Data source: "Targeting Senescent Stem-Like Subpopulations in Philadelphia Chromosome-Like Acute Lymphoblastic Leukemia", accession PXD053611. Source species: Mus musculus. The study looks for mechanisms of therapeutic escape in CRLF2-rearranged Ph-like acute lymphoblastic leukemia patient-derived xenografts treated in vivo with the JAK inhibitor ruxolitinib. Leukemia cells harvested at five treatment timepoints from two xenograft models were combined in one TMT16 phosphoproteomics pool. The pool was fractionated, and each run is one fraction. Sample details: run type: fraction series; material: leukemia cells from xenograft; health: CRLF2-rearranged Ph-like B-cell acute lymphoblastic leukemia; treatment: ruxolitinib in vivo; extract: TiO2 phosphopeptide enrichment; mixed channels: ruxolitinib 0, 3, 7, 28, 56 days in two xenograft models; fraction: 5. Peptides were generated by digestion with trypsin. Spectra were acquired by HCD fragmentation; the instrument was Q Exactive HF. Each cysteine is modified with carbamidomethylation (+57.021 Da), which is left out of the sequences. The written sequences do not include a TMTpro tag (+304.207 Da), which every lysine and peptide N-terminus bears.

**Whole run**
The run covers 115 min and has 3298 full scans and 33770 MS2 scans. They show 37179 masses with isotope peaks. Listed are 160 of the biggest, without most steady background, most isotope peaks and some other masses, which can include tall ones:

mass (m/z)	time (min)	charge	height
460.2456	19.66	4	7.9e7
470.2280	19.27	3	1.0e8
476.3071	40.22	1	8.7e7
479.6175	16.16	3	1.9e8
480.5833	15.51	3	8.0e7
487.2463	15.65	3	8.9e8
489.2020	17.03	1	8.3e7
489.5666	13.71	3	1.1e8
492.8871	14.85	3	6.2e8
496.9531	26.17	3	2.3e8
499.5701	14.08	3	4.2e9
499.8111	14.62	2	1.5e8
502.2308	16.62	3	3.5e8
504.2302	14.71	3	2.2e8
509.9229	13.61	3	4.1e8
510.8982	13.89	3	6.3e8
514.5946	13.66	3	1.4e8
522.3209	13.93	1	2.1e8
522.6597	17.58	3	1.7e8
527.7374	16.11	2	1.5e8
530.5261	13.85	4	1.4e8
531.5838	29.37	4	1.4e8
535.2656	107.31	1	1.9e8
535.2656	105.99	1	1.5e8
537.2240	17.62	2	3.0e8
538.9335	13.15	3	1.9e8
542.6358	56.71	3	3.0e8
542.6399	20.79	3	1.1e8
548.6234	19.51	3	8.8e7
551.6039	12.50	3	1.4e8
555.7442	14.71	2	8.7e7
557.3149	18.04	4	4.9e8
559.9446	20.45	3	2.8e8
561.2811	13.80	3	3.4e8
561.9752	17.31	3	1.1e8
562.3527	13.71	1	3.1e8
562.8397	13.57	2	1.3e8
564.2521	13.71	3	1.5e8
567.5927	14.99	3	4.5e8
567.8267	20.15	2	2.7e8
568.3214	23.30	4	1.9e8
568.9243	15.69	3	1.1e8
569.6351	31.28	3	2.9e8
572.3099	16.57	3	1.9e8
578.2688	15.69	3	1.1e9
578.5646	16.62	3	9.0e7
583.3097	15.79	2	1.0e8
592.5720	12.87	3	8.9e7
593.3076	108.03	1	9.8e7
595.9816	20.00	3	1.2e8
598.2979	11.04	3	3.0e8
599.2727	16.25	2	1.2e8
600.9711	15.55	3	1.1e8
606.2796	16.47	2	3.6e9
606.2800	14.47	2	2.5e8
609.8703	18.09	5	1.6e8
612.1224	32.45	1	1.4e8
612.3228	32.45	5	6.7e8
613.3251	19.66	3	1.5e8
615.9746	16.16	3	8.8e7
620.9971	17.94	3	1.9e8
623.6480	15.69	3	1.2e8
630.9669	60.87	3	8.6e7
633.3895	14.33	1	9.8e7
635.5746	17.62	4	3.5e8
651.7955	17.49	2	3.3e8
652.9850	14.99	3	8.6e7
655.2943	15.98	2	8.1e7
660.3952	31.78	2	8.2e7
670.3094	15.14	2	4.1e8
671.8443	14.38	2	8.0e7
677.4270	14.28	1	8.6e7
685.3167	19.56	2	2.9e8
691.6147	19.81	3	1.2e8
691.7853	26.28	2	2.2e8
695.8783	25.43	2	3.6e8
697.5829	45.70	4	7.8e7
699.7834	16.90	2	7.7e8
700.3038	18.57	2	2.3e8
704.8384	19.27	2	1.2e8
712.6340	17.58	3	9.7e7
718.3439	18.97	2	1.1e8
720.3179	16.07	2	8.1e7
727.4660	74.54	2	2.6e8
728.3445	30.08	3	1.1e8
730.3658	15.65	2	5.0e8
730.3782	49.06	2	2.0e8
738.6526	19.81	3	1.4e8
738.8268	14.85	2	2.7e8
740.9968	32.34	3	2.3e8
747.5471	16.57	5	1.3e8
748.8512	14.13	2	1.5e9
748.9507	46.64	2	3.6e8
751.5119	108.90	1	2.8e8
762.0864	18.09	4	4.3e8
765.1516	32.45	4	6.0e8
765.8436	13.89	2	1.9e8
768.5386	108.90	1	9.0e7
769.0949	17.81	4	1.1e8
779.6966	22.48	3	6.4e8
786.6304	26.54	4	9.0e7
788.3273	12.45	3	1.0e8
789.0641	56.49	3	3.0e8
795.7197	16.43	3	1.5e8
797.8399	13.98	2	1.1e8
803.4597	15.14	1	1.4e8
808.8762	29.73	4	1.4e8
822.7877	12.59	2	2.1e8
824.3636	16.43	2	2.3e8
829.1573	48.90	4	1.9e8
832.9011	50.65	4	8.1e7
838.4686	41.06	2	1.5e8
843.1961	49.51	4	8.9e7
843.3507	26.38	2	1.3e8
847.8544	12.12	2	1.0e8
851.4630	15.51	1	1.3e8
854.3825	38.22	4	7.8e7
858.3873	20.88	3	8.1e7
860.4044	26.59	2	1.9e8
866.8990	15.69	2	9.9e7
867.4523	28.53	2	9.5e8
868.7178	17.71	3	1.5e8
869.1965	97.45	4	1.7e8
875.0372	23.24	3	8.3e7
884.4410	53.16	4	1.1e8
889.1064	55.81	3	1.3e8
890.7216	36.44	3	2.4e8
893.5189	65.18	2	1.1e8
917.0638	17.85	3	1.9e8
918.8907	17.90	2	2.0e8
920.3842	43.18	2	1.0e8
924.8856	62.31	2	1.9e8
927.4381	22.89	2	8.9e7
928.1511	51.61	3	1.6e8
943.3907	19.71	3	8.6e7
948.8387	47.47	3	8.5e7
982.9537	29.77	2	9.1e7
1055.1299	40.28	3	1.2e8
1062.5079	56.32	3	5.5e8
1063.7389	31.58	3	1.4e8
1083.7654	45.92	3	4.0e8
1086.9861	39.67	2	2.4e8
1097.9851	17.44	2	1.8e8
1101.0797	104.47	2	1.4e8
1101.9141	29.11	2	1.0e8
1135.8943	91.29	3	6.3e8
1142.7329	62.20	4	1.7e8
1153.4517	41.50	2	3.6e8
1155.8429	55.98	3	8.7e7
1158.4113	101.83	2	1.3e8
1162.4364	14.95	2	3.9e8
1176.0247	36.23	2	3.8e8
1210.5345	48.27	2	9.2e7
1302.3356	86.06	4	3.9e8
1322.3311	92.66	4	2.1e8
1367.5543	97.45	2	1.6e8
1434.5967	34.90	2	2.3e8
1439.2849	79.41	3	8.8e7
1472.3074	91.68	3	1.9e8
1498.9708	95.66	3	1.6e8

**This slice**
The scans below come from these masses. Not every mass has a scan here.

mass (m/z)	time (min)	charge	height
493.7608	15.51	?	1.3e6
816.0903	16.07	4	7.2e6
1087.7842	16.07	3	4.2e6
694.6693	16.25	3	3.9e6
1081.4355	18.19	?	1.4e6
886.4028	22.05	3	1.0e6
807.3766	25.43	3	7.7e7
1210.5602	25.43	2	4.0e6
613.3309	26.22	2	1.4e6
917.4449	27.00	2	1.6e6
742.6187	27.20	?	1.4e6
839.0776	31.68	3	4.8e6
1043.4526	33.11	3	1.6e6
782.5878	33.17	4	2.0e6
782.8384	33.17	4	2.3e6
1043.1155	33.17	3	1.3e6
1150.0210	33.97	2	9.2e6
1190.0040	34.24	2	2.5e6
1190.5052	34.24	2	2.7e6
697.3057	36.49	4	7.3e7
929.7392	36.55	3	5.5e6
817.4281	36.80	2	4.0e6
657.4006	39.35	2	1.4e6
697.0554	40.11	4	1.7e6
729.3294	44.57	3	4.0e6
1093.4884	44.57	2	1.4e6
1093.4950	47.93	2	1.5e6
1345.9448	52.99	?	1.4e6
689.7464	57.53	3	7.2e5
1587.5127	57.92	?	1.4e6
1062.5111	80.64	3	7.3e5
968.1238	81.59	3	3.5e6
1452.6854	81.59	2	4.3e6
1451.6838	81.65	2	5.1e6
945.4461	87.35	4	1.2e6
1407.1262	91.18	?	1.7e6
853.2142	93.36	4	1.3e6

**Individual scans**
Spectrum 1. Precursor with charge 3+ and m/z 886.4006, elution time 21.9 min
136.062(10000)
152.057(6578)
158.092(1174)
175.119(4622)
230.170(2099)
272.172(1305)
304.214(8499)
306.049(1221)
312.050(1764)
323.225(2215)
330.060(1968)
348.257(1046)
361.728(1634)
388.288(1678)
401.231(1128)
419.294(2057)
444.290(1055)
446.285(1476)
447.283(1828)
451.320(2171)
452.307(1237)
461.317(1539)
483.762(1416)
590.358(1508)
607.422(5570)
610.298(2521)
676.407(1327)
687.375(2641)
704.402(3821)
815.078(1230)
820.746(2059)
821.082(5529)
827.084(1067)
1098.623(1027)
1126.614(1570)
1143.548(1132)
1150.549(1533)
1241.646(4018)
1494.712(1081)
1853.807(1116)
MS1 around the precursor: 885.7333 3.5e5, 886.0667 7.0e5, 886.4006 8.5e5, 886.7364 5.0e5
Fragment matches: 175.12: y1 +R; 607.42: y2 +K; 304.21: y2²⁺; 361.73: y3²⁺ +D; 483.76: y5²⁺ +ED; 461.32: b1 +R; 590.36: b2 +E; 704.40: b3 +N; 401.23: b4²⁺ +P; 1126.61: b7 +PVE; 1241.65: b8 +D; 158.09: y1-NH3; 687.38: b3-NH3; 676.41: a3; 1098.62: a7
First choice: RENPPVEDS[Phospho]S[Phospho]DEDDKR isolated at M+1, secure, 99%

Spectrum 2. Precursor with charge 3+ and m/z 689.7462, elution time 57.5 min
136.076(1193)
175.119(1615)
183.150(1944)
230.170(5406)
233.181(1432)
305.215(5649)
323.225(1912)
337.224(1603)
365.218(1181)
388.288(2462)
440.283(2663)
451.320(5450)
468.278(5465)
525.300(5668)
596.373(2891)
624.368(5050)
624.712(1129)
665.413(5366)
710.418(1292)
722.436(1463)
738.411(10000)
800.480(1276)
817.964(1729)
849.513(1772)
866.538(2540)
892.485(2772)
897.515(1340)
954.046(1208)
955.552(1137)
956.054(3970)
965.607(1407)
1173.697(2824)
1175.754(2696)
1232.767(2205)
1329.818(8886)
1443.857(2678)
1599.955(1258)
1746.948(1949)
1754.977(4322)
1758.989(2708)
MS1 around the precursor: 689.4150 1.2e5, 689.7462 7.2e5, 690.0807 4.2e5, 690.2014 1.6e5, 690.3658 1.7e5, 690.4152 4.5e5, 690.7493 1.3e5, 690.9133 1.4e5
Fragment matches: 451.32: y1 +K; 866.54: y5; 965.61: y6 +V; 1175.75: y8 +PI; 1232.77: y9 +G; 1329.82: y10 +P; 665.41: y10²⁺; 1443.86: y11 +N; 722.44: y11²⁺; 1599.96: y13 +GV; 800.48: y13²⁺; 468.28: b1 +Y; 525.30: b2 +G; 624.37: b3 +V; 738.41: b4 +N; 892.49: b6 +PG; 849.51: y5-NH3; 440.28: a1; 596.37: a3; 710.42: a4; 365.22: internal PGPI; 136.08: Imm-Y; 305.22: cleaved tag
First choice: YGVNPGPIVGTTRK, secure, 99%

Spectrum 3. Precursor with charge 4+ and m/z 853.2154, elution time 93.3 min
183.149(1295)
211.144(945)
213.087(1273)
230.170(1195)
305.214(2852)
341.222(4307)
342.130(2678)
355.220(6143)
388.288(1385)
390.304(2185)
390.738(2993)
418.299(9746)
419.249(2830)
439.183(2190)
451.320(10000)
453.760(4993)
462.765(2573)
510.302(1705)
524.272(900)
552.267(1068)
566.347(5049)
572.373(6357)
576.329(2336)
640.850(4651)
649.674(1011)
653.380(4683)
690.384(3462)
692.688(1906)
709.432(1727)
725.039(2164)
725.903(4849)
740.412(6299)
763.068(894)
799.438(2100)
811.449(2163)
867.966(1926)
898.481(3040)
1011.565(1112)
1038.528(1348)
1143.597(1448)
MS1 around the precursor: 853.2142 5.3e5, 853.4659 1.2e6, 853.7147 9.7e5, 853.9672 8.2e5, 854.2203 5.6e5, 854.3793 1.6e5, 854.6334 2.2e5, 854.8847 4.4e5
Fragment matches: 451.32: y1 +K; 566.35: y2 +D; 653.38: y3 +S; 740.41: y4 +S; 811.45: y5 +A; 898.48: y6 +S; 1011.57: y7 +L; 418.30: b1 +L; 572.37: b3 +PG; 709.43: b4 +H; 355.22: b4²⁺; 390.74: b5²⁺ +A; 419.25: b6²⁺ +G; 462.77: b7²⁺ +S; 576.33: b9²⁺ +IN; 640.85: b10²⁺ +E; 690.38: b11²⁺ +V; 725.90: b12²⁺ +A; 799.44: b13²⁺ +F; 867.97: b14²⁺ +H; 649.67: b16³⁺ +PD; 1038.53: b17²⁺ +E; 692.69: b17³⁺; 725.04: b18³⁺ +P; 1143.60: b19²⁺ +I; 453.76: b7-H2O²⁺; 510.30: b8-H2O²⁺; 390.30: a1; 183.15: internal PI-CO; 211.14: internal PI; 213.09: internal PD; 342.13: internal PDE; 439.18: internal PDEP; 552.27: internal PDEPI; 305.21: cleaved tag
First choice: LPGHAGSINEVAFHPDEPIILSASSDK, secure, 99%

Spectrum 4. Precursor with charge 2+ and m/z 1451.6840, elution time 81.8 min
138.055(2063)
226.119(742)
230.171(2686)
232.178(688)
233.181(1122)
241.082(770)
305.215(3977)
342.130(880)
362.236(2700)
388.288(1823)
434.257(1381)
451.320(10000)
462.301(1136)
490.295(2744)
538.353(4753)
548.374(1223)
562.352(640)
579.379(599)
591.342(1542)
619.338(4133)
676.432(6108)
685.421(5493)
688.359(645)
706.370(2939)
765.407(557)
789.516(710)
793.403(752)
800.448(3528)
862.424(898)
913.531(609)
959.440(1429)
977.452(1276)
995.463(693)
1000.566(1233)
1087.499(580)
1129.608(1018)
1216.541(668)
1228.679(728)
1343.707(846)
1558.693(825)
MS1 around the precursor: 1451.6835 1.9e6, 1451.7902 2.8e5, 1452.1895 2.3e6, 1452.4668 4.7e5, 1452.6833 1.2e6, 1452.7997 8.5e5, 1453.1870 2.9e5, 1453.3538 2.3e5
Fragment matches: 451.32: y1 +K; 538.35: y2 +S; 685.42: y3 +F; 800.45: y4 +D; 913.53: y5 +I; 1000.57: y6 +S; 1129.61: y7 +E; 1228.68: y8 +V; 1343.71: y9 +D; 362.24: b1 +G; 490.30: b2 +Q; 619.34: b3 +E; 706.37: b4 +S; 793.40: b5 +S; 688.36: b4-H2O; 862.42: b6-H3PO4; 977.45: b7-H3PO4; 462.30: a2; 591.34: a3; 765.41: a5; 305.22: cleaved tag
First choice: GQESSS[Phospho]DQEQVDVESIDFSK, probable, 95%

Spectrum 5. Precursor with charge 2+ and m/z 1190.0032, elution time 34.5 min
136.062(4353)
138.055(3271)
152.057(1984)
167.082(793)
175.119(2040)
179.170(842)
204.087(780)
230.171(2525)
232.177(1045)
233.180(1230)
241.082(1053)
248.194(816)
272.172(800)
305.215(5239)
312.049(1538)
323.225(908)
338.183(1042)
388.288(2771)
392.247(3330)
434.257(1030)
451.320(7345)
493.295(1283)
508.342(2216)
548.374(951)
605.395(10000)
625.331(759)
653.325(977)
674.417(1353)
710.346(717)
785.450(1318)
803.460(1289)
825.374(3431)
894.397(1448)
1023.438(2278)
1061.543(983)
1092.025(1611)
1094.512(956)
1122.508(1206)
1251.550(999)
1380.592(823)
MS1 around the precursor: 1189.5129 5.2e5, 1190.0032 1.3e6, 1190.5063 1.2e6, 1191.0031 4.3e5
Fragment matches: 451.32: y1 +K; 508.34: y2 +G; 605.40: y3 +P; 392.25: b1 +S; 493.30: b2 +T; 653.33: b3 +C; 710.35: b4 +G; 825.37: b5 +D; 674.42: y4-H3PO4; 803.46: y5-H3PO4; 1061.54: y7-H3PO4; 894.40: b6-H3PO4; 1023.44: b7-H3PO4; 1122.51: b8-H3PO4; 1251.55: b9-H3PO4; 1380.59: b10-H3PO4; 625.33: a3; 305.22: cleaved tag
First choice: STCGDS[Phospho]EVEEES[Phospho]PGK, secure, 99%

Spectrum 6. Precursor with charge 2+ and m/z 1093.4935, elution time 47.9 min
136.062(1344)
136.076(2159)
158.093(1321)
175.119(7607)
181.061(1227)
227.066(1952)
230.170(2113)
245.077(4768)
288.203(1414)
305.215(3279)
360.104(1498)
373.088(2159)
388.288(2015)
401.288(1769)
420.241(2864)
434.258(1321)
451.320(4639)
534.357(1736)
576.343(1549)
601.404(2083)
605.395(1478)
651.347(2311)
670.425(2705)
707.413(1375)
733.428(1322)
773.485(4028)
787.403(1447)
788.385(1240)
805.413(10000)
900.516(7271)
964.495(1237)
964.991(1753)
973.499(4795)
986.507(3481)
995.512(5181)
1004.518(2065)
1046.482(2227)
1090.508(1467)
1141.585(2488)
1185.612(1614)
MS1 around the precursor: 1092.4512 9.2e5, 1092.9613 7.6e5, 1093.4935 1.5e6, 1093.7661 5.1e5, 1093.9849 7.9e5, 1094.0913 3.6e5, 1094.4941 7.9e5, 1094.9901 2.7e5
Fragment matches: 175.12: y1 +R; 288.20: y2 +I; 401.29: y3 +I; 601.40: y5 +SI; 420.24: b1 +D; 576.34: b2 +R; 805.41: b5 +GGD; 158.09: y1-NH3; 670.43: y6-H3PO4; 900.52: y8-H3PO4; 787.40: b5-H2O; 788.39: b5-NH3; 1090.51: b8-H3PO4; 305.22: cleaved tag
First choice: DRGGDTS[Phospho]DTES[Phospho]SIIIR, uncertain, 60% or DRGGDT[Phospho]SDTES[Phospho]SIIIR, outside chance, 30%
Too few site-determining ions to place the modification firmly.

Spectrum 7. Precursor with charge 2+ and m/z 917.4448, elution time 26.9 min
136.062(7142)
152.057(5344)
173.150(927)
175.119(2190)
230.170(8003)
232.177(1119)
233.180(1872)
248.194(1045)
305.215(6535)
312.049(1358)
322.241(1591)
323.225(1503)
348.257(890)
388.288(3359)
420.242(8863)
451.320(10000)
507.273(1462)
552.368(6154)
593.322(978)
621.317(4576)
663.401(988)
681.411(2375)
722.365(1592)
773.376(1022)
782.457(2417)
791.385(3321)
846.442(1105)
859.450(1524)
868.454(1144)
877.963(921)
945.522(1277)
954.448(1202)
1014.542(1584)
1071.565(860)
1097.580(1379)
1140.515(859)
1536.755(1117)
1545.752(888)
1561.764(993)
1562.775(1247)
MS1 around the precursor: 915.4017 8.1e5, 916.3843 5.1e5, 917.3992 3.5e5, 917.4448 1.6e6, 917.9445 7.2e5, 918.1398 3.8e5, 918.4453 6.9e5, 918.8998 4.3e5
Fragment matches: 451.32: y1 +K; 552.37: y2 +T; 681.41: y3 +E; 782.46: y4 +T; 945.52: y5 +Y; 420.24: b1 +D; 507.27: b2 +S; 621.32: b3 +N; 722.37: b4 +T; 663.40: y3-H2O; 1014.54: y6-H3PO4; 791.39: b5-H3PO4; 954.45: b6-H3PO4; 593.32: a3; 868.45: precursor-H3PO4²⁺; 305.22: cleaved tag
First choice: DSNTS[Phospho]YTETK, secure, 99%

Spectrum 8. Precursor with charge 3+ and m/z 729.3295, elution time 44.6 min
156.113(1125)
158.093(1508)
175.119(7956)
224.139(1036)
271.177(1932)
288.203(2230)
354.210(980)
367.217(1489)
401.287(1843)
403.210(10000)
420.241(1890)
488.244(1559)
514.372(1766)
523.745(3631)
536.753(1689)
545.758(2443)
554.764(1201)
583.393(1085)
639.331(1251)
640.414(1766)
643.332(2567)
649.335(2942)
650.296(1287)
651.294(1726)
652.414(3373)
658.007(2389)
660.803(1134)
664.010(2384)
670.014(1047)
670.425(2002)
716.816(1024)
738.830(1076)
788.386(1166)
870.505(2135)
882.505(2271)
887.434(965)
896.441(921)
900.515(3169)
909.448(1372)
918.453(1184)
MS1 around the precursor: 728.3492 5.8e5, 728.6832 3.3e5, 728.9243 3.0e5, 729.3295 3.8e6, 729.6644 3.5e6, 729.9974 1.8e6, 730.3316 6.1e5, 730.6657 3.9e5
Fragment matches: 175.12: y1 +R; 288.20: y2 +I; 401.29: y3 +I; 514.37: y4 +I; 420.24: b1 +D; 403.21: b5²⁺; 158.09: y1-NH3; 271.18: y2-NH3; 583.39: y5-H3PO4; 670.43: y6-H3PO4; 900.52: y8-H3PO4; 788.39: b5-NH3; 488.24: b7-H3PO4²⁺; 545.76: b8-H3PO4²⁺; 660.80: b10-H3PO4²⁺
First choice: DRGGDTS[Phospho]DTESS[Phospho]IIIR, favoured, 65% or DRGGDT[Phospho]SDTESS[Phospho]IIIR, outside chance, 25% or DRGGDTS[Phospho]DTES[Phospho]SIIIR, outside chance, 5%
Too few site-determining ions to place the modification firmly.

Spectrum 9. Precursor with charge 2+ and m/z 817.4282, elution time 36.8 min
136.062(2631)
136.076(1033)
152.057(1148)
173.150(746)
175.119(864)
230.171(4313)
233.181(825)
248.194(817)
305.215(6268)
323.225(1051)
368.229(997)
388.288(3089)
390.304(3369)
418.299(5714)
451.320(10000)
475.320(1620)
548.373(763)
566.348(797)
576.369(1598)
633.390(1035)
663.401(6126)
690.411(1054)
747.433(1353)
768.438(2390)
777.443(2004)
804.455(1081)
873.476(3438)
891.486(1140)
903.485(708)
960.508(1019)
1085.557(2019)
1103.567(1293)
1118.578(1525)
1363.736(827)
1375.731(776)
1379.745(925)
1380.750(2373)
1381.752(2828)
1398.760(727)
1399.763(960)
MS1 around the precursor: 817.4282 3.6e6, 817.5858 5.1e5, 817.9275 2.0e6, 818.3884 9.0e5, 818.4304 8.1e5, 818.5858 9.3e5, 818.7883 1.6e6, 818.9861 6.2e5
Fragment matches: 451.32: y1 +K; 566.35: y2 +D; 663.40: y3 +P; 418.30: b1 +L; 475.32: b2 +G; 576.37: b3 +T; 633.39: b4 +G; 690.41: b5 +G; 747.43: b6 +G; 804.46: b7 +G; 903.49: y7-H3PO4; 960.51: y8-H3PO4; 1118.58: y10-H3PO4; 873.48: b8-H3PO4; 1085.56: b10-H3PO4; 390.30: a1; 548.37: a3; 768.44: precursor-H3PO4²⁺; 305.22: cleaved tag
First choice: LGTGGGGS[Phospho]PDK, secure, 99%

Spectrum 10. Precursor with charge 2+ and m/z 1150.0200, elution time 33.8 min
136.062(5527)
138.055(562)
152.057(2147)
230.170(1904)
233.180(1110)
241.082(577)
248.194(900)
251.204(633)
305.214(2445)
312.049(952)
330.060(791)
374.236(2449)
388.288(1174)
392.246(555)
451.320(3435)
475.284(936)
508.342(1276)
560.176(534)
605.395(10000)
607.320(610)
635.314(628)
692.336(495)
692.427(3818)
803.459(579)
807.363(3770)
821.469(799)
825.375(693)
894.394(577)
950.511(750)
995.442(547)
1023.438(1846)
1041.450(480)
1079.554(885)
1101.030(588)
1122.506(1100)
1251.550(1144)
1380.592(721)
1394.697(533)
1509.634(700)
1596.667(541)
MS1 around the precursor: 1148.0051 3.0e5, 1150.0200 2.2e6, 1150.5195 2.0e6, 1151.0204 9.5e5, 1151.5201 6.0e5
Against scan 5, this peptide measures about 79.97 Da lighter. The peaks in common include that scan's b1, y1, y2 and y3.
Fragment matches: 451.32: y1 +K; 508.34: y2 +G; 605.40: y3 +P; 692.43: y4 +S; 821.47: y5 +E; 950.51: y6 +E; 1079.55: y7 +E; 1394.70: y10 +SEV; 392.25: b1 +S; 803.46: y5-H2O; 475.28: b2-H3PO4; 635.31: b3-H3PO4; 692.34: b4-H3PO4; 807.36: b5-H3PO4; 894.39: b6-H3PO4; 1023.44: b7-H3PO4; 1122.51: b8-H3PO4; 1251.55: b9-H3PO4; 1380.59: b10-H3PO4; 1509.63: b11-H3PO4; 1596.67: b12-H3PO4; 1101.03: precursor-H3PO4²⁺; 305.21: cleaved tag
First choice: ST[Phospho]CGDSEVEEESPGK, uncertain, 55% or S[Phospho]TCGDSEVEEESPGK, uncertain, 40%
Too few site-determining ions to place the modification firmly.

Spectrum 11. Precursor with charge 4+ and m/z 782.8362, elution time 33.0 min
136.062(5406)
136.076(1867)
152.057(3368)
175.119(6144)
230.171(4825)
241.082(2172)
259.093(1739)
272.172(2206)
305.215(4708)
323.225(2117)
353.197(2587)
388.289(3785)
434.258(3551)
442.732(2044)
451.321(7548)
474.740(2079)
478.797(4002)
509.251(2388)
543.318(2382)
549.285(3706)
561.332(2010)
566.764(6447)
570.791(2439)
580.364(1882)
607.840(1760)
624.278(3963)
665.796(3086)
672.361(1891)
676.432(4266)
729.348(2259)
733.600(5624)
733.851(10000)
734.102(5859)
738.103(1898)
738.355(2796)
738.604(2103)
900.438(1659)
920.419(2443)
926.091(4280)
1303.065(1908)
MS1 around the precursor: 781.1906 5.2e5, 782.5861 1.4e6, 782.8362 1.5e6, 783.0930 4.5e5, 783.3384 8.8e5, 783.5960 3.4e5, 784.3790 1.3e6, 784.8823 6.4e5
Fragment matches: 175.12: y1 +R; 478.80: y5²⁺; 543.32: y6²⁺ +E; 607.84: y7²⁺ +E; 672.36: y8²⁺ +E; 434.26: b1 +E; 549.29: b2 +D; 353.20: b3²⁺ +R; 474.74: b5²⁺ +EN; 900.44: y12-H3PO4²⁺; 509.25: b6-H3PO4²⁺; 566.76: b7-H3PO4²⁺; 624.28: b8-H3PO4²⁺; 136.08: Imm-Y; 305.22: cleaved tag
First choice: EDRENS[Phospho]DDT[Phospho]EEEEEVSYKR isolated at M+1, secure, 99%

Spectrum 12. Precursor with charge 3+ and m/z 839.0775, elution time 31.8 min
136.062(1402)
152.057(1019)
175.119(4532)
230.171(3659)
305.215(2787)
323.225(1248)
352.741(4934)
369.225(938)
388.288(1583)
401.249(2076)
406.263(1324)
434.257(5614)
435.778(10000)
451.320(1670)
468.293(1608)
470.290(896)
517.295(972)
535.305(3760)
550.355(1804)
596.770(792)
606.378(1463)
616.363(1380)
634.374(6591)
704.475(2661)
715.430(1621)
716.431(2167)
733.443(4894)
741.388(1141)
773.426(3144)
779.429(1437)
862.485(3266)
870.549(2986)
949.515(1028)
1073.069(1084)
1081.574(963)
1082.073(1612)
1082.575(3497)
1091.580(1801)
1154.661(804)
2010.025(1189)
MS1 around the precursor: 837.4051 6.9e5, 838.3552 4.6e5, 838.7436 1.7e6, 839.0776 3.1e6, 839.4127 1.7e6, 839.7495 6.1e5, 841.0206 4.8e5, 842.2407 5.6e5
Fragment matches: 175.12: y1 +R; 704.48: y3 +PK; 352.74: y3²⁺; 434.26: b1 +E; 535.31: b2 +T; 634.37: b3 +V; 733.44: b4 +V; 862.49: b5 +E; 949.52: b6 +S; 870.55: y5-H3PO4; 435.78: y5-H3PO4²⁺; 517.30: b2-H2O; 616.36: b3-H2O; 715.43: b4-H2O; 406.26: a1; 606.38: a3; 305.22: cleaved tag; 716.43: b4-H2O 13C
First choice: ETVVESQSSQS[Phospho]PS[Phospho]PKR isolated at M+1, favoured, 75% or ETVVESQSS[Phospho]QSPS[Phospho]PKR isolated at M+1, outside chance, 10% or ETVVESQS[Phospho]SQSPS[Phospho]PKR isolated at M+1, outside chance, 10%
Too few site-determining ions to place the modification firmly.

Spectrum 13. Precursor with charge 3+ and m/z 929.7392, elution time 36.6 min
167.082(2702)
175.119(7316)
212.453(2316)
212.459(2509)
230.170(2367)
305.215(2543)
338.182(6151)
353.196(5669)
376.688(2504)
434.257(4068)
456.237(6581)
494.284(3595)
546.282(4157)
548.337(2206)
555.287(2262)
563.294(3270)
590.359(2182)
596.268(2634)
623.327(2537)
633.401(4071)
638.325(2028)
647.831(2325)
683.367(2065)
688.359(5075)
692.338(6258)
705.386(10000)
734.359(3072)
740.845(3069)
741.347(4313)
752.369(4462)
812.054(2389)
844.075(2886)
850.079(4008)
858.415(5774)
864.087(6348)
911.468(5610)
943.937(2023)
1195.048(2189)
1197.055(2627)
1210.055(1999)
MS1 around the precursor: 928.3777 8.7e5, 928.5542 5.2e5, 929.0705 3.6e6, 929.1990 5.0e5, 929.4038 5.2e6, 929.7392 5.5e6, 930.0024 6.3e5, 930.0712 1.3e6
Fragment matches: 175.12: y1 +R; 338.18: y2 +Y; 494.28: y3 +R; 623.33: y4 +E; 752.37: y5 +E; 376.69: y5²⁺; 434.26: b1 +E; 590.36: b2 +R; 705.39: b3 +D; 353.20: b3²⁺; 734.36: y5-H2O; 740.85: y12-H3PO4²⁺; 688.36: b3-NH3; 911.47: b5-H3PO4; 456.24: b5-H3PO4²⁺; 555.29: b7-H3PO4²⁺; 305.22: cleaved tag; 741.35: y12-H3PO4²⁺ 13C
First choice: ERDHS[Phospho]PTPS[Phospho]VFNSDEERYR isolated at M+2, uncertain, 50% or ERDHS[Phospho]PTPSVFNS[Phospho]DEERYR isolated at M+2, uncertain, 40% or ERDHS[Phospho]PT[Phospho]PSVFNSDEERYR isolated at M+2, outside chance, 5%
Too few site-determining ions to place the modification firmly.

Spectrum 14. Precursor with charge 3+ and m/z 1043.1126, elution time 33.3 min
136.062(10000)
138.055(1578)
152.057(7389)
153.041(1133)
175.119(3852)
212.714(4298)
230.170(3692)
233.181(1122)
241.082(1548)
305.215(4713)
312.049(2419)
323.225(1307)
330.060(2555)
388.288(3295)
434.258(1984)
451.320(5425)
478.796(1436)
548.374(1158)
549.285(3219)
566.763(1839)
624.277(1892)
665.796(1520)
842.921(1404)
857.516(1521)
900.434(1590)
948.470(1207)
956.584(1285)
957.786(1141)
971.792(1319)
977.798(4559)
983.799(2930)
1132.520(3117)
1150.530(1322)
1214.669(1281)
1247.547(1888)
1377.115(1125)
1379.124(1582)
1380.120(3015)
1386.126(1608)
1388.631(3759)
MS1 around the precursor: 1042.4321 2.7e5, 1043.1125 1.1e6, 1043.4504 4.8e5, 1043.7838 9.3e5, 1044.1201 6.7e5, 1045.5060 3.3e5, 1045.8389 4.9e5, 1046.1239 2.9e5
Fragment matches: 175.12: y1 +R; 857.52: y4 +SYK; 956.58: y5 +V; 478.80: y5²⁺; 1214.67: y7 +EE; 434.26: b1 +E; 549.29: b2 +D; 948.47: b5 +REN; 842.92: y11-H3PO4²⁺; 900.43: y12-H3PO4²⁺; 1132.52: b7-H3PO4; 566.76: b7-H3PO4²⁺; 1247.55: b8-H3PO4; 624.28: b8-H3PO4²⁺; 305.22: cleaved tag
First choice: EDRENS[Phospho]DDT[Phospho]EEEEEVSYKR, secure, 99%

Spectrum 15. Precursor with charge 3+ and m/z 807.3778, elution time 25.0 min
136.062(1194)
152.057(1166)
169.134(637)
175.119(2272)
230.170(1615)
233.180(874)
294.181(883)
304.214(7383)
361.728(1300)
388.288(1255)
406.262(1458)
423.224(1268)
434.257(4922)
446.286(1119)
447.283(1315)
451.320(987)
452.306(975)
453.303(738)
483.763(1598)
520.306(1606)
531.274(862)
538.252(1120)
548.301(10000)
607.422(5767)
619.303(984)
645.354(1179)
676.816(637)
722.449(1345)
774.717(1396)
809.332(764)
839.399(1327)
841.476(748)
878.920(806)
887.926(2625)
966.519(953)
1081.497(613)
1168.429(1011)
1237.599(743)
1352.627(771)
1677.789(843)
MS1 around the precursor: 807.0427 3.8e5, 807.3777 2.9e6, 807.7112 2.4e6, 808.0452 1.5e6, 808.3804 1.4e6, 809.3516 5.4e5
Fragment matches: 175.12: y1 +R; 607.42: y2 +K; 304.21: y2²⁺; 722.45: y3 +D; 361.73: y3²⁺; 966.52: y5 +ED; 483.76: y5²⁺; 434.26: b1 +E; 548.30: b2 +N; 645.35: b3 +P; 841.48: b5 +PV; 1237.60: y8-H3PO4; 619.30: y8-H3PO4²⁺; 1352.63: y9-H3PO4; 676.82: y9-H3PO4²⁺; 1677.79: y12-H3PO4; 839.40: y12-H3PO4²⁺; 887.93: y13-H3PO4²⁺; 531.27: b2-NH3; 406.26: a1; 520.31: a2; 774.72: precursor-H3PO4³⁺; 294.18: internal PPV; 423.22: internal PPVE; 538.25: internal PPVED
First choice: ENPPVEDS[Phospho]SDEDDKR, favoured, 65% or ENPPVEDSS[Phospho]DEDDKR, outside chance, 35%
Too few site-determining ions to place the modification firmly.

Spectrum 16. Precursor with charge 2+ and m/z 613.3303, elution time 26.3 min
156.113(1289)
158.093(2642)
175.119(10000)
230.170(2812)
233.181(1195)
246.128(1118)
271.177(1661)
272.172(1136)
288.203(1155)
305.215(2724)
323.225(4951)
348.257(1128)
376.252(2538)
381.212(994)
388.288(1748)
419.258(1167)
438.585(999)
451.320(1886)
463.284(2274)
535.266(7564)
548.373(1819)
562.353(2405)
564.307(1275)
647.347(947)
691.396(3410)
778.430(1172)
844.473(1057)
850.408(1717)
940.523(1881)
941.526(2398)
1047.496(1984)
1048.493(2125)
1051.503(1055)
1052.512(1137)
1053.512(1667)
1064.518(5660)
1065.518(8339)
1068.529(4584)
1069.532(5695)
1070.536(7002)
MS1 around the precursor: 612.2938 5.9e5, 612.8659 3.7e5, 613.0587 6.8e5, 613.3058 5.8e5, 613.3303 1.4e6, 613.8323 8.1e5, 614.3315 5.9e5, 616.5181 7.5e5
Fragment matches: 175.12: y1 +R; 288.20: y2 +I; 535.27: y4 +SC; 850.41: y7 +SVE; 376.25: b1 +A; 463.28: b2 +S; 562.35: b3 +V; 691.40: b4 +E; 778.43: b5 +S; 158.09: y1-NH3; 271.18: y2-NH3; 348.26: a1; 305.22: cleaved tag
First choice: ASVESCIR, secure, 99%

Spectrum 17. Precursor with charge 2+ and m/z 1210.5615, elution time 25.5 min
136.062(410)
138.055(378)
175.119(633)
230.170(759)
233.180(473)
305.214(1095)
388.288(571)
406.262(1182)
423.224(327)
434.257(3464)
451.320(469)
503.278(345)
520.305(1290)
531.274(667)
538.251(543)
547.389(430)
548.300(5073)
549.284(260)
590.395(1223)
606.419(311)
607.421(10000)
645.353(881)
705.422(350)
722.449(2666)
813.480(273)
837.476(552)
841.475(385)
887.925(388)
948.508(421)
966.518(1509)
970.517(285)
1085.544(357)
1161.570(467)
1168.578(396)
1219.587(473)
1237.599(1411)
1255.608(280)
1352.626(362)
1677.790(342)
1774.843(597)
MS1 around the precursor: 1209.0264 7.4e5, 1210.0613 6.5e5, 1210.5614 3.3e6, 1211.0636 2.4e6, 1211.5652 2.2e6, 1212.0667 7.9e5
Fragment matches: 175.12: y1 +R; 607.42: y2 +K; 722.45: y3 +D; 837.48: y4 +D; 966.52: y5 +E; 1168.58: y7 +SD; 434.26: b1 +E; 548.30: b2 +N; 645.35: b3 +P; 841.48: b5 +PV; 970.52: b6 +E; 1085.54: b7 +D; 590.40: y2-NH3; 705.42: y3-NH3; 948.51: y5-H2O; 1237.60: y8-H3PO4; 1352.63: y9-H3PO4; 1677.79: y12-H3PO4; 1774.84: y13-H3PO4; 887.93: y13-H3PO4²⁺; 531.27: b2-NH3; 406.26: a1; 520.31: a2; 813.48: a5; 1161.57: precursor-H3PO4²⁺; 423.22: internal PPVE; 538.25: internal PPVED; 305.21: cleaved tag
First choice: ENPPVEDS[Phospho]SDEDDKR, probable, 95%

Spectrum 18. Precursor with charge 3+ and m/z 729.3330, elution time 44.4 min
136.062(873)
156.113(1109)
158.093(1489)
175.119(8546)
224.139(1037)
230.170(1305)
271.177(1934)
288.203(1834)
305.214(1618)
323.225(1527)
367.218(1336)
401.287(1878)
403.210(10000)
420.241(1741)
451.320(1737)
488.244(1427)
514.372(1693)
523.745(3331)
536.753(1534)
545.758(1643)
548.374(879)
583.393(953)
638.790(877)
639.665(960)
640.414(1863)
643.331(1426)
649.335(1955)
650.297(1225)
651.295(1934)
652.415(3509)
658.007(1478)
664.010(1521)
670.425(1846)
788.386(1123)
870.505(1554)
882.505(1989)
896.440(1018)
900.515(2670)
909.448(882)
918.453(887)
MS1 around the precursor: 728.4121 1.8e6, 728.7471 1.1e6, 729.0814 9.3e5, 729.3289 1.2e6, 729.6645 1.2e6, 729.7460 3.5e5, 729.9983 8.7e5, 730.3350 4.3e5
Fragment matches: 175.12: y1 +R; 288.20: y2 +I; 401.29: y3 +I; 514.37: y4 +I; 420.24: b1 +D; 403.21: b5²⁺; 158.09: y1-NH3; 271.18: y2-NH3; 583.39: y5-H3PO4; 670.43: y6-H3PO4; 900.52: y8-H3PO4; 788.39: b5-NH3; 488.24: b7-H3PO4²⁺; 545.76: b8-H3PO4²⁺; 305.21: cleaved tag
First choice: DRGGDTS[Phospho]DTESS[Phospho]IIIR, favoured, 65% or DRGGDT[Phospho]SDTESS[Phospho]IIIR, outside chance, 25% or DRGGDTS[Phospho]DTES[Phospho]SIIIR, outside chance, 5%
Too few site-determining ions to place the modification firmly.

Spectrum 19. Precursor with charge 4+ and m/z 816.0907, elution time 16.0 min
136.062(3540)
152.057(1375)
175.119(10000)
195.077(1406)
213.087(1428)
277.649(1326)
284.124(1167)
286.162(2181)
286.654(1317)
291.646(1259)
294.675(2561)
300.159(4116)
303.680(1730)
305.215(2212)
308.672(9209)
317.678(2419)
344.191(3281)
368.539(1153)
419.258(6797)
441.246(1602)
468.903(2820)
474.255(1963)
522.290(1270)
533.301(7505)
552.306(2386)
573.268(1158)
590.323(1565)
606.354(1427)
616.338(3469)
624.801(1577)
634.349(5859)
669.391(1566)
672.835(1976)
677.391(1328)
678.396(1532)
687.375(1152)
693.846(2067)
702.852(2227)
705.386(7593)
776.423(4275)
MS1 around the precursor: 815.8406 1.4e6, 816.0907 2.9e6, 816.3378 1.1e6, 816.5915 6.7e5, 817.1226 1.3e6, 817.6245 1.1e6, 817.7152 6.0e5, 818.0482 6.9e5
Fragment matches: 175.12: y1 +R; 474.26: y10²⁺; 552.31: y11²⁺ +R; 368.54: y11³⁺; 702.85: y14²⁺ +GED; 468.90: y14³⁺; 419.26: b1 +N; 533.30: b2 +N; 634.35: b3 +T; 705.39: b4 +A; 776.42: b5 +A; 693.85: y14-H2O²⁺; 616.34: b3-H2O; 687.38: b4-H2O; 606.35: a3; 677.39: a4; 305.22: cleaved tag; 678.40: a4 13C
First choice: NNTAADT[Phospho]EDEES[Phospho]DGEDRGGGTSGSLRR isolated at M+1, favoured, 80%

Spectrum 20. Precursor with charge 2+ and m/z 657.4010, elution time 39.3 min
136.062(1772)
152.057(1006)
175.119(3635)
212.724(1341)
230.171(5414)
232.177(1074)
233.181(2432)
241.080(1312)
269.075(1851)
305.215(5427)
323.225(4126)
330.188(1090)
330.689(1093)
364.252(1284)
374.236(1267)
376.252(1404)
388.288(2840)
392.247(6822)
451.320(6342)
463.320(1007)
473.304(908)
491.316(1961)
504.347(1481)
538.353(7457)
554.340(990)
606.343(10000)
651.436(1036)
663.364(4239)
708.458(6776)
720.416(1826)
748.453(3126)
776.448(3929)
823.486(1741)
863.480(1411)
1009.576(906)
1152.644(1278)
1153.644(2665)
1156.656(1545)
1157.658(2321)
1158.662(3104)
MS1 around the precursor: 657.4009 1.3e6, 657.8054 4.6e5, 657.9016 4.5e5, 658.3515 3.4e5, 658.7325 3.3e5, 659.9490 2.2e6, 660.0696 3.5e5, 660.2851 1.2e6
Fragment matches: 451.32: y1 +K; 538.35: y2 +S; 651.44: y3 +I; 708.46: y4 +G; 823.49: y5 +D; 392.25: b1 +S; 491.32: b2 +V; 606.34: b3 +D; 663.36: b4 +G; 776.45: b5 +I; 863.48: b6 +S; 473.30: b2-H2O; 364.25: a1; 463.32: a2; 748.45: a5; 305.22: cleaved tag
First choice: SVDGISK, secure, 99%

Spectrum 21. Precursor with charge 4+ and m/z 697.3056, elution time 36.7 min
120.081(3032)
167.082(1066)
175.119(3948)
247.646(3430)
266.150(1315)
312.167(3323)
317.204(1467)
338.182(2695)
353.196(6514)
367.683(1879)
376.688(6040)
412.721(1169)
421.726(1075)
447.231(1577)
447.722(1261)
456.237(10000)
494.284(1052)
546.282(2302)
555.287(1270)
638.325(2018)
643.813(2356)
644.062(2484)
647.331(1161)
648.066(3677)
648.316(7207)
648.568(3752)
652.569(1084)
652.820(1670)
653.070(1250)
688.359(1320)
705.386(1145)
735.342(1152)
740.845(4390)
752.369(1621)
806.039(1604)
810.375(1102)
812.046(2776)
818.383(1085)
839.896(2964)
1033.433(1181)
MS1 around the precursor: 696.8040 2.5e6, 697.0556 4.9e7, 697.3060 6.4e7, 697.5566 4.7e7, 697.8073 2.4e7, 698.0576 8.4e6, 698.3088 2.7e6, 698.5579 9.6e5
Fragment matches: 175.12: y1 +R; 338.18: y2 +Y; 494.28: y3 +R; 247.65: y3²⁺; 312.17: y4²⁺ +E; 752.37: y5 +E; 376.69: y5²⁺; 705.39: b3 +ERD; 353.20: b3²⁺; 421.73: b4²⁺ +H; 735.34: y5-NH3; 367.68: y5-H2O²⁺; 740.85: y12-H3PO4²⁺; 839.90: y14-H3PO4²⁺; 688.36: b3-NH3; 412.72: b4-H2O²⁺; 456.24: b5-H3PO4²⁺; 555.29: b7-H3PO4²⁺; 647.33: b9-H3PO4²⁺; 810.38: b11-H2O²⁺; 120.08: Imm-F
First choice: ERDHS[Phospho]PTPSVFNS[Phospho]DEERYR isolated at M+1, favoured, 65% or ERDHS[Phospho]PTPS[Phospho]VFNSDEERYR isolated at M+1, outside chance, 30%
Too few site-determining ions to place the modification firmly.

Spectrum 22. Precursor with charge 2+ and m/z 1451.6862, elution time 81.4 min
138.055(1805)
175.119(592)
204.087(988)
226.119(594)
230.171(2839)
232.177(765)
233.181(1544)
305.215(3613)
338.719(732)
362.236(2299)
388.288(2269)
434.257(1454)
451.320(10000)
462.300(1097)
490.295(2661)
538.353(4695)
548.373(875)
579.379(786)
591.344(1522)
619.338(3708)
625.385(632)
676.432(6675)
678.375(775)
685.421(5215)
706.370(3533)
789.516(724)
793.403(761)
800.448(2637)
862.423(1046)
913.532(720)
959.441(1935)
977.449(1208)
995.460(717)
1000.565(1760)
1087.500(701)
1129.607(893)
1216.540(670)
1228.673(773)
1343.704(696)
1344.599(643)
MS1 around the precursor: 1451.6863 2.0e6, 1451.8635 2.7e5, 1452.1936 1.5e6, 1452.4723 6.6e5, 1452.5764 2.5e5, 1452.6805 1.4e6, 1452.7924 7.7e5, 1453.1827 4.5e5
The same precursor as scan 4 and at about the same time. The peaks in common include scan 4's y2, y3, y4, y5, y6, y7, y8 and y9.
Fragment matches: 451.32: y1 +K; 538.35: y2 +S; 685.42: y3 +F; 800.45: y4 +D; 913.53: y5 +I; 1000.57: y6 +S; 1129.61: y7 +E; 1228.67: y8 +V; 1343.70: y9 +D; 362.24: b1 +G; 490.30: b2 +Q; 619.34: b3 +E; 706.37: b4 +S; 793.40: b5 +S; 862.42: b6-H3PO4; 977.45: b7-H3PO4; 462.30: a2; 591.34: a3; 678.38: a4; 305.22: cleaved tag
First choice: GQESSS[Phospho]DQEQVDVESIDFSK, probable, 95%

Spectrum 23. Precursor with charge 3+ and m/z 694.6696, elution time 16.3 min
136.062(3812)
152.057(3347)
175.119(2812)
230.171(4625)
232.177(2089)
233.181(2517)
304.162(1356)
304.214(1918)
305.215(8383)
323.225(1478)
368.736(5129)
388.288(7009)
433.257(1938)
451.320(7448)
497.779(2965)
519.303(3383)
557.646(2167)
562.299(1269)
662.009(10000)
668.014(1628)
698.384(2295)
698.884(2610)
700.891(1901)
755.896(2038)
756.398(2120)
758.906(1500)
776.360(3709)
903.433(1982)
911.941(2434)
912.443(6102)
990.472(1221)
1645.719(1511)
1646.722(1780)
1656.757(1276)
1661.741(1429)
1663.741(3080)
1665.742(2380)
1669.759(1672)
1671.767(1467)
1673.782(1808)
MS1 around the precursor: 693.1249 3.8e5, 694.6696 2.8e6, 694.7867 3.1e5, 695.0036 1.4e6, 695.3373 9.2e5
Fragment matches: no ion series assigned
First choice: unassigned

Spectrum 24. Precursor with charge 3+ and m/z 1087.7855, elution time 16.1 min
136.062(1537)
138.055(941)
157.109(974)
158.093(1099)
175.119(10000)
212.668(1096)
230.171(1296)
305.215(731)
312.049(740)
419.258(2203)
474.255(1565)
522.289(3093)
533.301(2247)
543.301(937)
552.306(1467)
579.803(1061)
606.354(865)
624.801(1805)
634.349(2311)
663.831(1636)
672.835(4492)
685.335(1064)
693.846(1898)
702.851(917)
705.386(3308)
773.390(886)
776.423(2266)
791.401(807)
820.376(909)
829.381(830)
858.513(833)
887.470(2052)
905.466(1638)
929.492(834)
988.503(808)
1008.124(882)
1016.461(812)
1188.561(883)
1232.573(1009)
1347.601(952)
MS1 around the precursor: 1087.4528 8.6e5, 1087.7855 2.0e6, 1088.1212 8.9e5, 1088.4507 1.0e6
Fragment matches: 175.12: y1 +R; 419.26: b1 +N; 533.30: b2 +N; 634.35: b3 +T; 705.39: b4 +A; 776.42: b5 +A; 157.11: y1-H2O; 158.09: y1-NH3; 929.49: y10-H3PO4; 543.30: y11-H3PO4²⁺; 693.85: y14-H3PO4²⁺; 1347.60: b10-H3PO4; 606.35: a3; 305.22: cleaved tag
First choice: NNTAADT[Phospho]EDEESDGEDRGGGTSGS[Phospho]LRR isolated at M+1, outside chance, 25% or NNTAADT[Phospho]EDEESDGEDRGGGTS[Phospho]GSLRR isolated at M+1, outside chance, 20% or NNTAADT[Phospho]EDEES[Phospho]DGEDRGGGTSGSLRR isolated at M+1, outside chance, 20% or NNTAADT[Phospho]EDEESDGEDRGGGT[Phospho]SGSLRR isolated at M+1, outside chance, 15%
Too few site-determining ions to place the modification firmly.

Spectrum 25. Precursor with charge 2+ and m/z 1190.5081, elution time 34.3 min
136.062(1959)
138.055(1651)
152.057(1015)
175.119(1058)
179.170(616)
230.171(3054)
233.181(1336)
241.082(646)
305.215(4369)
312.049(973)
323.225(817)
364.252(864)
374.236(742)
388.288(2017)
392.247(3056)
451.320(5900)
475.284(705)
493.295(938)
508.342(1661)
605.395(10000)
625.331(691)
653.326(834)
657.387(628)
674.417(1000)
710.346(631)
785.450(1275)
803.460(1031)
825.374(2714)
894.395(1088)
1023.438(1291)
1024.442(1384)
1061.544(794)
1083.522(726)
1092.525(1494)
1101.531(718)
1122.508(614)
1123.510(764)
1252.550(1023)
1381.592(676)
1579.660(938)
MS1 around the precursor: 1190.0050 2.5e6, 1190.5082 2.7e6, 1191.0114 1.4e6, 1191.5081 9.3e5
Fragment matches: 451.32: y1 +K; 508.34: y2 +G; 605.40: y3 +P; 392.25: b1 +S; 493.30: b2 +T; 653.33: b3 +C; 710.35: b4 +G; 825.37: b5 +D; 674.42: y4-H3PO4; 803.46: y5-H3PO4; 1061.54: y7-H3PO4; 475.28: b2-H2O; 894.40: b6-H3PO4; 1023.44: b7-H3PO4; 1122.51: b8-H3PO4; 364.25: a1; 625.33: a3; 305.22: cleaved tag; 1024.44: b7-H3PO4 13C; 1123.51: b8-H3PO4 13C
First choice: STCGDS[Phospho]EVEEES[Phospho]PGK isolated at M+1, secure, 99%

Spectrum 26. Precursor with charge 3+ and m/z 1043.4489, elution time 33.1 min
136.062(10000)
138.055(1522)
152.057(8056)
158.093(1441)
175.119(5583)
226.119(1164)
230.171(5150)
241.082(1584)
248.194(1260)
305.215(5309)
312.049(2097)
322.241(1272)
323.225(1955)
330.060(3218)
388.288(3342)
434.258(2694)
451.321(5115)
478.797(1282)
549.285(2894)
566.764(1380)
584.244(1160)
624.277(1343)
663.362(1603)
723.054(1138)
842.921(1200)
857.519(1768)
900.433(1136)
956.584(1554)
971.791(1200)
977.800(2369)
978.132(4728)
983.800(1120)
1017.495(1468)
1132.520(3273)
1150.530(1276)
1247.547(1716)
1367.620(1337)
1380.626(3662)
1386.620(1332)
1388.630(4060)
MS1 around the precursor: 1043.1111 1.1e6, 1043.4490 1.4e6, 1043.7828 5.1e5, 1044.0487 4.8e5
Fragment matches: 175.12: y1 +R; 857.52: y4 +SYK; 956.58: y5 +V; 478.80: y5²⁺; 434.26: b1 +E; 549.29: b2 +D; 158.09: y1-NH3; 842.92: y11-H3PO4²⁺; 900.43: y12-H3PO4²⁺; 1017.50: b6-H3PO4; 1132.52: b7-H3PO4; 566.76: b7-H3PO4²⁺; 1247.55: b8-H3PO4; 624.28: b8-H3PO4²⁺; 305.22: cleaved tag
First choice: EDRENS[Phospho]DDT[Phospho]EEEEEVSYKR isolated at M+1, probable, 90%

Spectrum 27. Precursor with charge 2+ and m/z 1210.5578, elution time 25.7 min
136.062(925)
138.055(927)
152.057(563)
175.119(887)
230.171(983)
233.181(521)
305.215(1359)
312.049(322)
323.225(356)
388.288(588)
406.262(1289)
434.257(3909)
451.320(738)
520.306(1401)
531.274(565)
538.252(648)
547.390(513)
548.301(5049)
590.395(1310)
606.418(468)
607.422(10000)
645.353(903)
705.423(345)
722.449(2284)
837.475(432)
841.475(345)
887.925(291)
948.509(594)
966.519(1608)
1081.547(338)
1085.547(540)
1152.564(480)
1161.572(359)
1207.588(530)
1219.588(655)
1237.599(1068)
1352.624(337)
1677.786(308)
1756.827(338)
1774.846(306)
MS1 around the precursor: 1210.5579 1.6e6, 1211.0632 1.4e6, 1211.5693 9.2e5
The same precursor as scan 17 and at about the same time. Shared peaks include scan 17's b3, b5, b7, y1, y2, y3, y4 and y5.
Fragment matches: 175.12: y1 +R; 607.42: y2 +K; 722.45: y3 +D; 837.48: y4 +D; 966.52: y5 +E; 1081.55: y6 +D; 434.26: b1 +E; 548.30: b2 +N; 645.35: b3 +P; 841.48: b5 +PV; 1085.55: b7 +ED; 590.40: y2-NH3; 705.42: y3-NH3; 948.51: y5-H2O; 1237.60: y8-H3PO4; 1352.62: y9-H3PO4; 1677.79: y12-H3PO4; 1774.85: y13-H3PO4; 887.93: y13-H3PO4²⁺; 531.27: b2-NH3; 406.26: a1; 520.31: a2; 1161.57: precursor-H3PO4²⁺; 538.25: internal PPVED; 305.22: cleaved tag
First choice: ENPPVEDS[Phospho]SDEDDKR, uncertain, 60% or ENPPVEDSS[Phospho]DEDDKR, uncertain, 40%
Too few site-determining ions to place the modification firmly.

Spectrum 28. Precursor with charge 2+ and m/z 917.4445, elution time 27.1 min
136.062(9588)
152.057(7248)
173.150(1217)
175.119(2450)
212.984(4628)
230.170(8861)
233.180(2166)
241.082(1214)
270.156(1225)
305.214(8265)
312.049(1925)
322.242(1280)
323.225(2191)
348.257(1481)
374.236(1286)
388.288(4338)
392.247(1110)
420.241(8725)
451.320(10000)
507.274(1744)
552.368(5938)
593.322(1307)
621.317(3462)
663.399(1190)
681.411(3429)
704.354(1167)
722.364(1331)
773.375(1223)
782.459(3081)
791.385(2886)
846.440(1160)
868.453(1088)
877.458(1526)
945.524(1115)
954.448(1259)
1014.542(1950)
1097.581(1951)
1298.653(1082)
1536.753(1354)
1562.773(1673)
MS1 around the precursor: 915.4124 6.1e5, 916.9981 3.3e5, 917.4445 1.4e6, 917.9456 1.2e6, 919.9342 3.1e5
The same precursor as scan 7 and at about the same time. The peaks in common include scan 7's b2, b3, b4, y1, y2, y3, y4 and y5.
Fragment matches: 451.32: y1 +K; 552.37: y2 +T; 681.41: y3 +E; 782.46: y4 +T; 945.52: y5 +Y; 420.24: b1 +D; 507.27: b2 +S; 621.32: b3 +N; 722.36: b4 +T; 663.40: y3-H2O; 1014.54: y6-H3PO4; 704.35: b4-H2O; 791.39: b5-H3PO4; 954.45: b6-H3PO4; 392.25: a1; 593.32: a3; 868.45: precursor-H3PO4²⁺; 305.21: cleaved tag
First choice: DSNTS[Phospho]YTETK, secure, 99%

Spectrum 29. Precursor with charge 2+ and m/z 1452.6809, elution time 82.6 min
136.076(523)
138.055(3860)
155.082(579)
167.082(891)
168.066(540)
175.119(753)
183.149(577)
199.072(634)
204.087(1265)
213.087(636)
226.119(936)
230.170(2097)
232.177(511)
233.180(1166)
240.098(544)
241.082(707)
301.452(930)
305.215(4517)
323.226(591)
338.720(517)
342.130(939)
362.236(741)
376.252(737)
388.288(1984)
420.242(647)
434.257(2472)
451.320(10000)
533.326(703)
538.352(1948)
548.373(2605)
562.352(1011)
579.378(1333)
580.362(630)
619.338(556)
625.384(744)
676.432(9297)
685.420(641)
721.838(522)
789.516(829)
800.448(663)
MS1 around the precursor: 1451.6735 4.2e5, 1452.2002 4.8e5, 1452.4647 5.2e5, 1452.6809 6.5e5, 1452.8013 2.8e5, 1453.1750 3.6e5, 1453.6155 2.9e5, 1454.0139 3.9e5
Fragment matches: 451.32: y1 +K; 538.35: y2 +S; 685.42: y3 +F; 800.45: y4 +D; 362.24: b1 +G; 619.34: b3 +QE; 305.22: cleaved tag
First choice: GQESSS[Phospho]DQEQVDVESIDFSK isolated at M+2, outside chance, 25% or GQES[Phospho]SSDQEQVDVESIDFSK isolated at M+2, outside chance, 20% or GQESS[Phospho]SDQEQVDVESIDFSK isolated at M+2, outside chance, 20% or GQESSSDQEQVDVES[Phospho]IDFSK isolated at M+2, outside chance, 20%
Too few site-determining ions to place the modification firmly.

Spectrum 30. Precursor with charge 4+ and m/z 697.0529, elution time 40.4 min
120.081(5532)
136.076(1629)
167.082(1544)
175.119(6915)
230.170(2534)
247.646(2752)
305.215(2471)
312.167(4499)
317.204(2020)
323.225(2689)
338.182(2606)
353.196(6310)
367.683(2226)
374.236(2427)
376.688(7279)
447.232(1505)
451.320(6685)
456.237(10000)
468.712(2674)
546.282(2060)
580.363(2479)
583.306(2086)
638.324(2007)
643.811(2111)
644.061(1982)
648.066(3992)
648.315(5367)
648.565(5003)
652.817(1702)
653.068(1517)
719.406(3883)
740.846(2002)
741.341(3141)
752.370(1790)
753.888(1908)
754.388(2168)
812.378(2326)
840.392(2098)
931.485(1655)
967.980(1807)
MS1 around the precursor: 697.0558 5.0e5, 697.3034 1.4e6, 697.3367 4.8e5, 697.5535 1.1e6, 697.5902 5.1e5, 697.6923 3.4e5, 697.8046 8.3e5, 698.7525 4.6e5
Fragment matches: 175.12: y1 +R; 338.18: y2 +Y; 247.65: y3²⁺ +R; 312.17: y4²⁺ +E; 752.37: y5 +E; 376.69: y5²⁺; 353.20: b3²⁺ +ERD; 367.68: y5-H2O²⁺; 468.71: y7-H3PO4²⁺; 740.85: y12-H3PO4²⁺; 456.24: b5-H3PO4²⁺; 120.08: Imm-F; 136.08: Imm-Y; 305.22: cleaved tag; 741.34: y12-H3PO4²⁺ 13C
First choice: ERDHS[Phospho]PTPSVFNS[Phospho]DEERYR, favoured, 75% or ERDHS[Phospho]PTPS[Phospho]VFNSDEERYR, outside chance, 20%
Too few site-determining ions to place the modification firmly.

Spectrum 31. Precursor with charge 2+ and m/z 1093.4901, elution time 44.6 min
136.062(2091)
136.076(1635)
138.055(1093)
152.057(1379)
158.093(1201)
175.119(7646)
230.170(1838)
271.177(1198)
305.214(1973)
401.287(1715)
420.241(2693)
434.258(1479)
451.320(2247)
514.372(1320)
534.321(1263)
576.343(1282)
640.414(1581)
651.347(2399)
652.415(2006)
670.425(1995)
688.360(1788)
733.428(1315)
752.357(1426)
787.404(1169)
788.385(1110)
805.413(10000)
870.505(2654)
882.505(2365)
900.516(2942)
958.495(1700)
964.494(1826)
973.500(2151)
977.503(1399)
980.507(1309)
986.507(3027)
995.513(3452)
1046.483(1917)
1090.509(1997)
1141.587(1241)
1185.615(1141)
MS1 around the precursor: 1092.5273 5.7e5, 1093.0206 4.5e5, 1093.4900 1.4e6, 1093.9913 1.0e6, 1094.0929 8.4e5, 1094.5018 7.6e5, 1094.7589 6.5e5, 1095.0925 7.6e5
Fragment matches: 175.12: y1 +R; 401.29: y3 +II; 514.37: y4 +I; 420.24: b1 +D; 576.34: b2 +R; 805.41: b5 +GGD; 158.09: y1-NH3; 271.18: y2-NH3; 670.43: y6-H3PO4; 900.52: y8-H3PO4; 787.40: b5-H2O; 788.39: b5-NH3; 1090.51: b8-H3PO4; 305.21: cleaved tag
First choice: DRGGDTS[Phospho]DTESS[Phospho]IIIR, uncertain, 55% or DRGGDTS[Phospho]DTES[Phospho]SIIIR, outside chance, 20% or DRGGDT[Phospho]SDTESS[Phospho]IIIR, outside chance, 10% or DRGGDT[Phospho]SDTES[Phospho]SIIIR, outside chance, 5%
Too few site-determining ions to place the modification firmly.

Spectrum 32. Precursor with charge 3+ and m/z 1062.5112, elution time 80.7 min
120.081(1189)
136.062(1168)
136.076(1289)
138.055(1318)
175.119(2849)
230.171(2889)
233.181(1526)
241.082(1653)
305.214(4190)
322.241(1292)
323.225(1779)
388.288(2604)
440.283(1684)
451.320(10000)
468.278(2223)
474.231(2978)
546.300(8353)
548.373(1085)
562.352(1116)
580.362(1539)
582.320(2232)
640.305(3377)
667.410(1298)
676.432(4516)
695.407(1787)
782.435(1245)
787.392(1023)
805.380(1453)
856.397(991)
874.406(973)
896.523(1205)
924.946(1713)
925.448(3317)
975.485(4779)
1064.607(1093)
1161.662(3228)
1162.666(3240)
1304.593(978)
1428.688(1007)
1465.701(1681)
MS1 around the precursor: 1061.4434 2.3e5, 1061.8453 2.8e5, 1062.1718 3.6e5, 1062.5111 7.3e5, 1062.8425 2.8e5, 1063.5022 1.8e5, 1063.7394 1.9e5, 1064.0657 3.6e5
Fragment matches: 175.12: y1 +R; 546.30: y5; 805.38: y8 +GSD; 975.49: y10 +GL; 924.95: y17²⁺; 468.28: b1 +Y; 582.32: b3 +GG; 695.41: b4 +I; 782.44: b5 +S; 440.28: a1; 667.41: a4; 120.08: Imm-F; 136.08: Imm-Y; 305.21: cleaved tag; 925.45: y17²⁺ 13C
First choice: YGGIST[Phospho]ASVDFEQPTRDGLGSDNIGSR isolated at M+2, uncertain, 55% or YGGISTAS[Phospho]VDFEQPTRDGLGSDNIGSR isolated at M+2, outside chance, 25% or YGGIS[Phospho]TASVDFEQPTRDGLGSDNIGSR isolated at M+2, outside chance, 5%
Too few site-determining ions to place the modification firmly.

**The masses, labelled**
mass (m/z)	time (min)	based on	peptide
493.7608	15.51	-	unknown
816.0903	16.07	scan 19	NNTAADT[Phospho]EDEES[Phospho]DGEDRGGGTSGSLRR isolated at M+1 (uncertain)
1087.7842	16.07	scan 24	NNTAADT[Phospho]EDEESDGEDRGGGTSGS[Phospho]LRR isolated at M+1 (only a guess)
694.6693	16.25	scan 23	unknown
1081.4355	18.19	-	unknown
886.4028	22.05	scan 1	RENPPVEDS[Phospho]S[Phospho]DEDDKR isolated at M+1
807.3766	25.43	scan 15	ENPPVEDS[Phospho]SDEDDKR (site uncertain)
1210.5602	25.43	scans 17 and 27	ENPPVEDS[Phospho]SDEDDKR
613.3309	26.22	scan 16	ASVESCIR
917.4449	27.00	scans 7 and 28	DSNTS[Phospho]YTETK
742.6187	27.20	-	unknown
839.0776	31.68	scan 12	ETVVESQSSQS[Phospho]PS[Phospho]PKR isolated at M+1 (site uncertain)
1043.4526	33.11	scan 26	EDRENS[Phospho]DDT[Phospho]EEEEEVSYKR isolated at M+1
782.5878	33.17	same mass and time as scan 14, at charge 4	EDRENS[Phospho]DDT[Phospho]EEEEEVSYKR
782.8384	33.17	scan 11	EDRENS[Phospho]DDT[Phospho]EEEEEVSYKR isolated at M+1
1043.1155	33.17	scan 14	EDRENS[Phospho]DDT[Phospho]EEEEEVSYKR
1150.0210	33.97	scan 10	ST[Phospho]CGDSEVEEESPGK (site uncertain)
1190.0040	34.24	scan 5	STCGDS[Phospho]EVEEES[Phospho]PGK
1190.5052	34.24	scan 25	STCGDS[Phospho]EVEEES[Phospho]PGK isolated at M+1
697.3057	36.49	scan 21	ERDHS[Phospho]PTPSVFNS[Phospho]DEERYR isolated at M+1 (site uncertain)
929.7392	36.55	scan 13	ERDHS[Phospho]PTPS[Phospho]VFNSDEERYR isolated at M+2 (site uncertain)
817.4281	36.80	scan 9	LGTGGGGS[Phospho]PDK
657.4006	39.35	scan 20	SVDGISK
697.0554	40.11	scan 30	ERDHS[Phospho]PTPSVFNS[Phospho]DEERYR (site uncertain)
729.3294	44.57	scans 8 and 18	DRGGDTS[Phospho]DTESS[Phospho]IIIR (site uncertain)
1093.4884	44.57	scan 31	DRGGDTS[Phospho]DTESS[Phospho]IIIR (site uncertain)
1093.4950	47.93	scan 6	DRGGDTS[Phospho]DTES[Phospho]SIIIR (site uncertain)
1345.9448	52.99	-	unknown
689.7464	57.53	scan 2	YGVNPGPIVGTTRK
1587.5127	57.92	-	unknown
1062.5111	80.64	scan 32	YGGIST[Phospho]ASVDFEQPTRDGLGSDNIGSR isolated at M+2 (site uncertain)
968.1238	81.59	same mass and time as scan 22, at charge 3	GQESSS[Phospho]DQEQVDVESIDFSK
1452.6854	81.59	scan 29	GQESSS[Phospho]DQEQVDVESIDFSK isolated at M+2 (only a guess)
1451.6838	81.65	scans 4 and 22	GQESSS[Phospho]DQEQVDVESIDFSK
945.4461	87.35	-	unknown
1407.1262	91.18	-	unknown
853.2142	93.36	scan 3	LPGHAGSINEVAFHPDEPIILSASSDK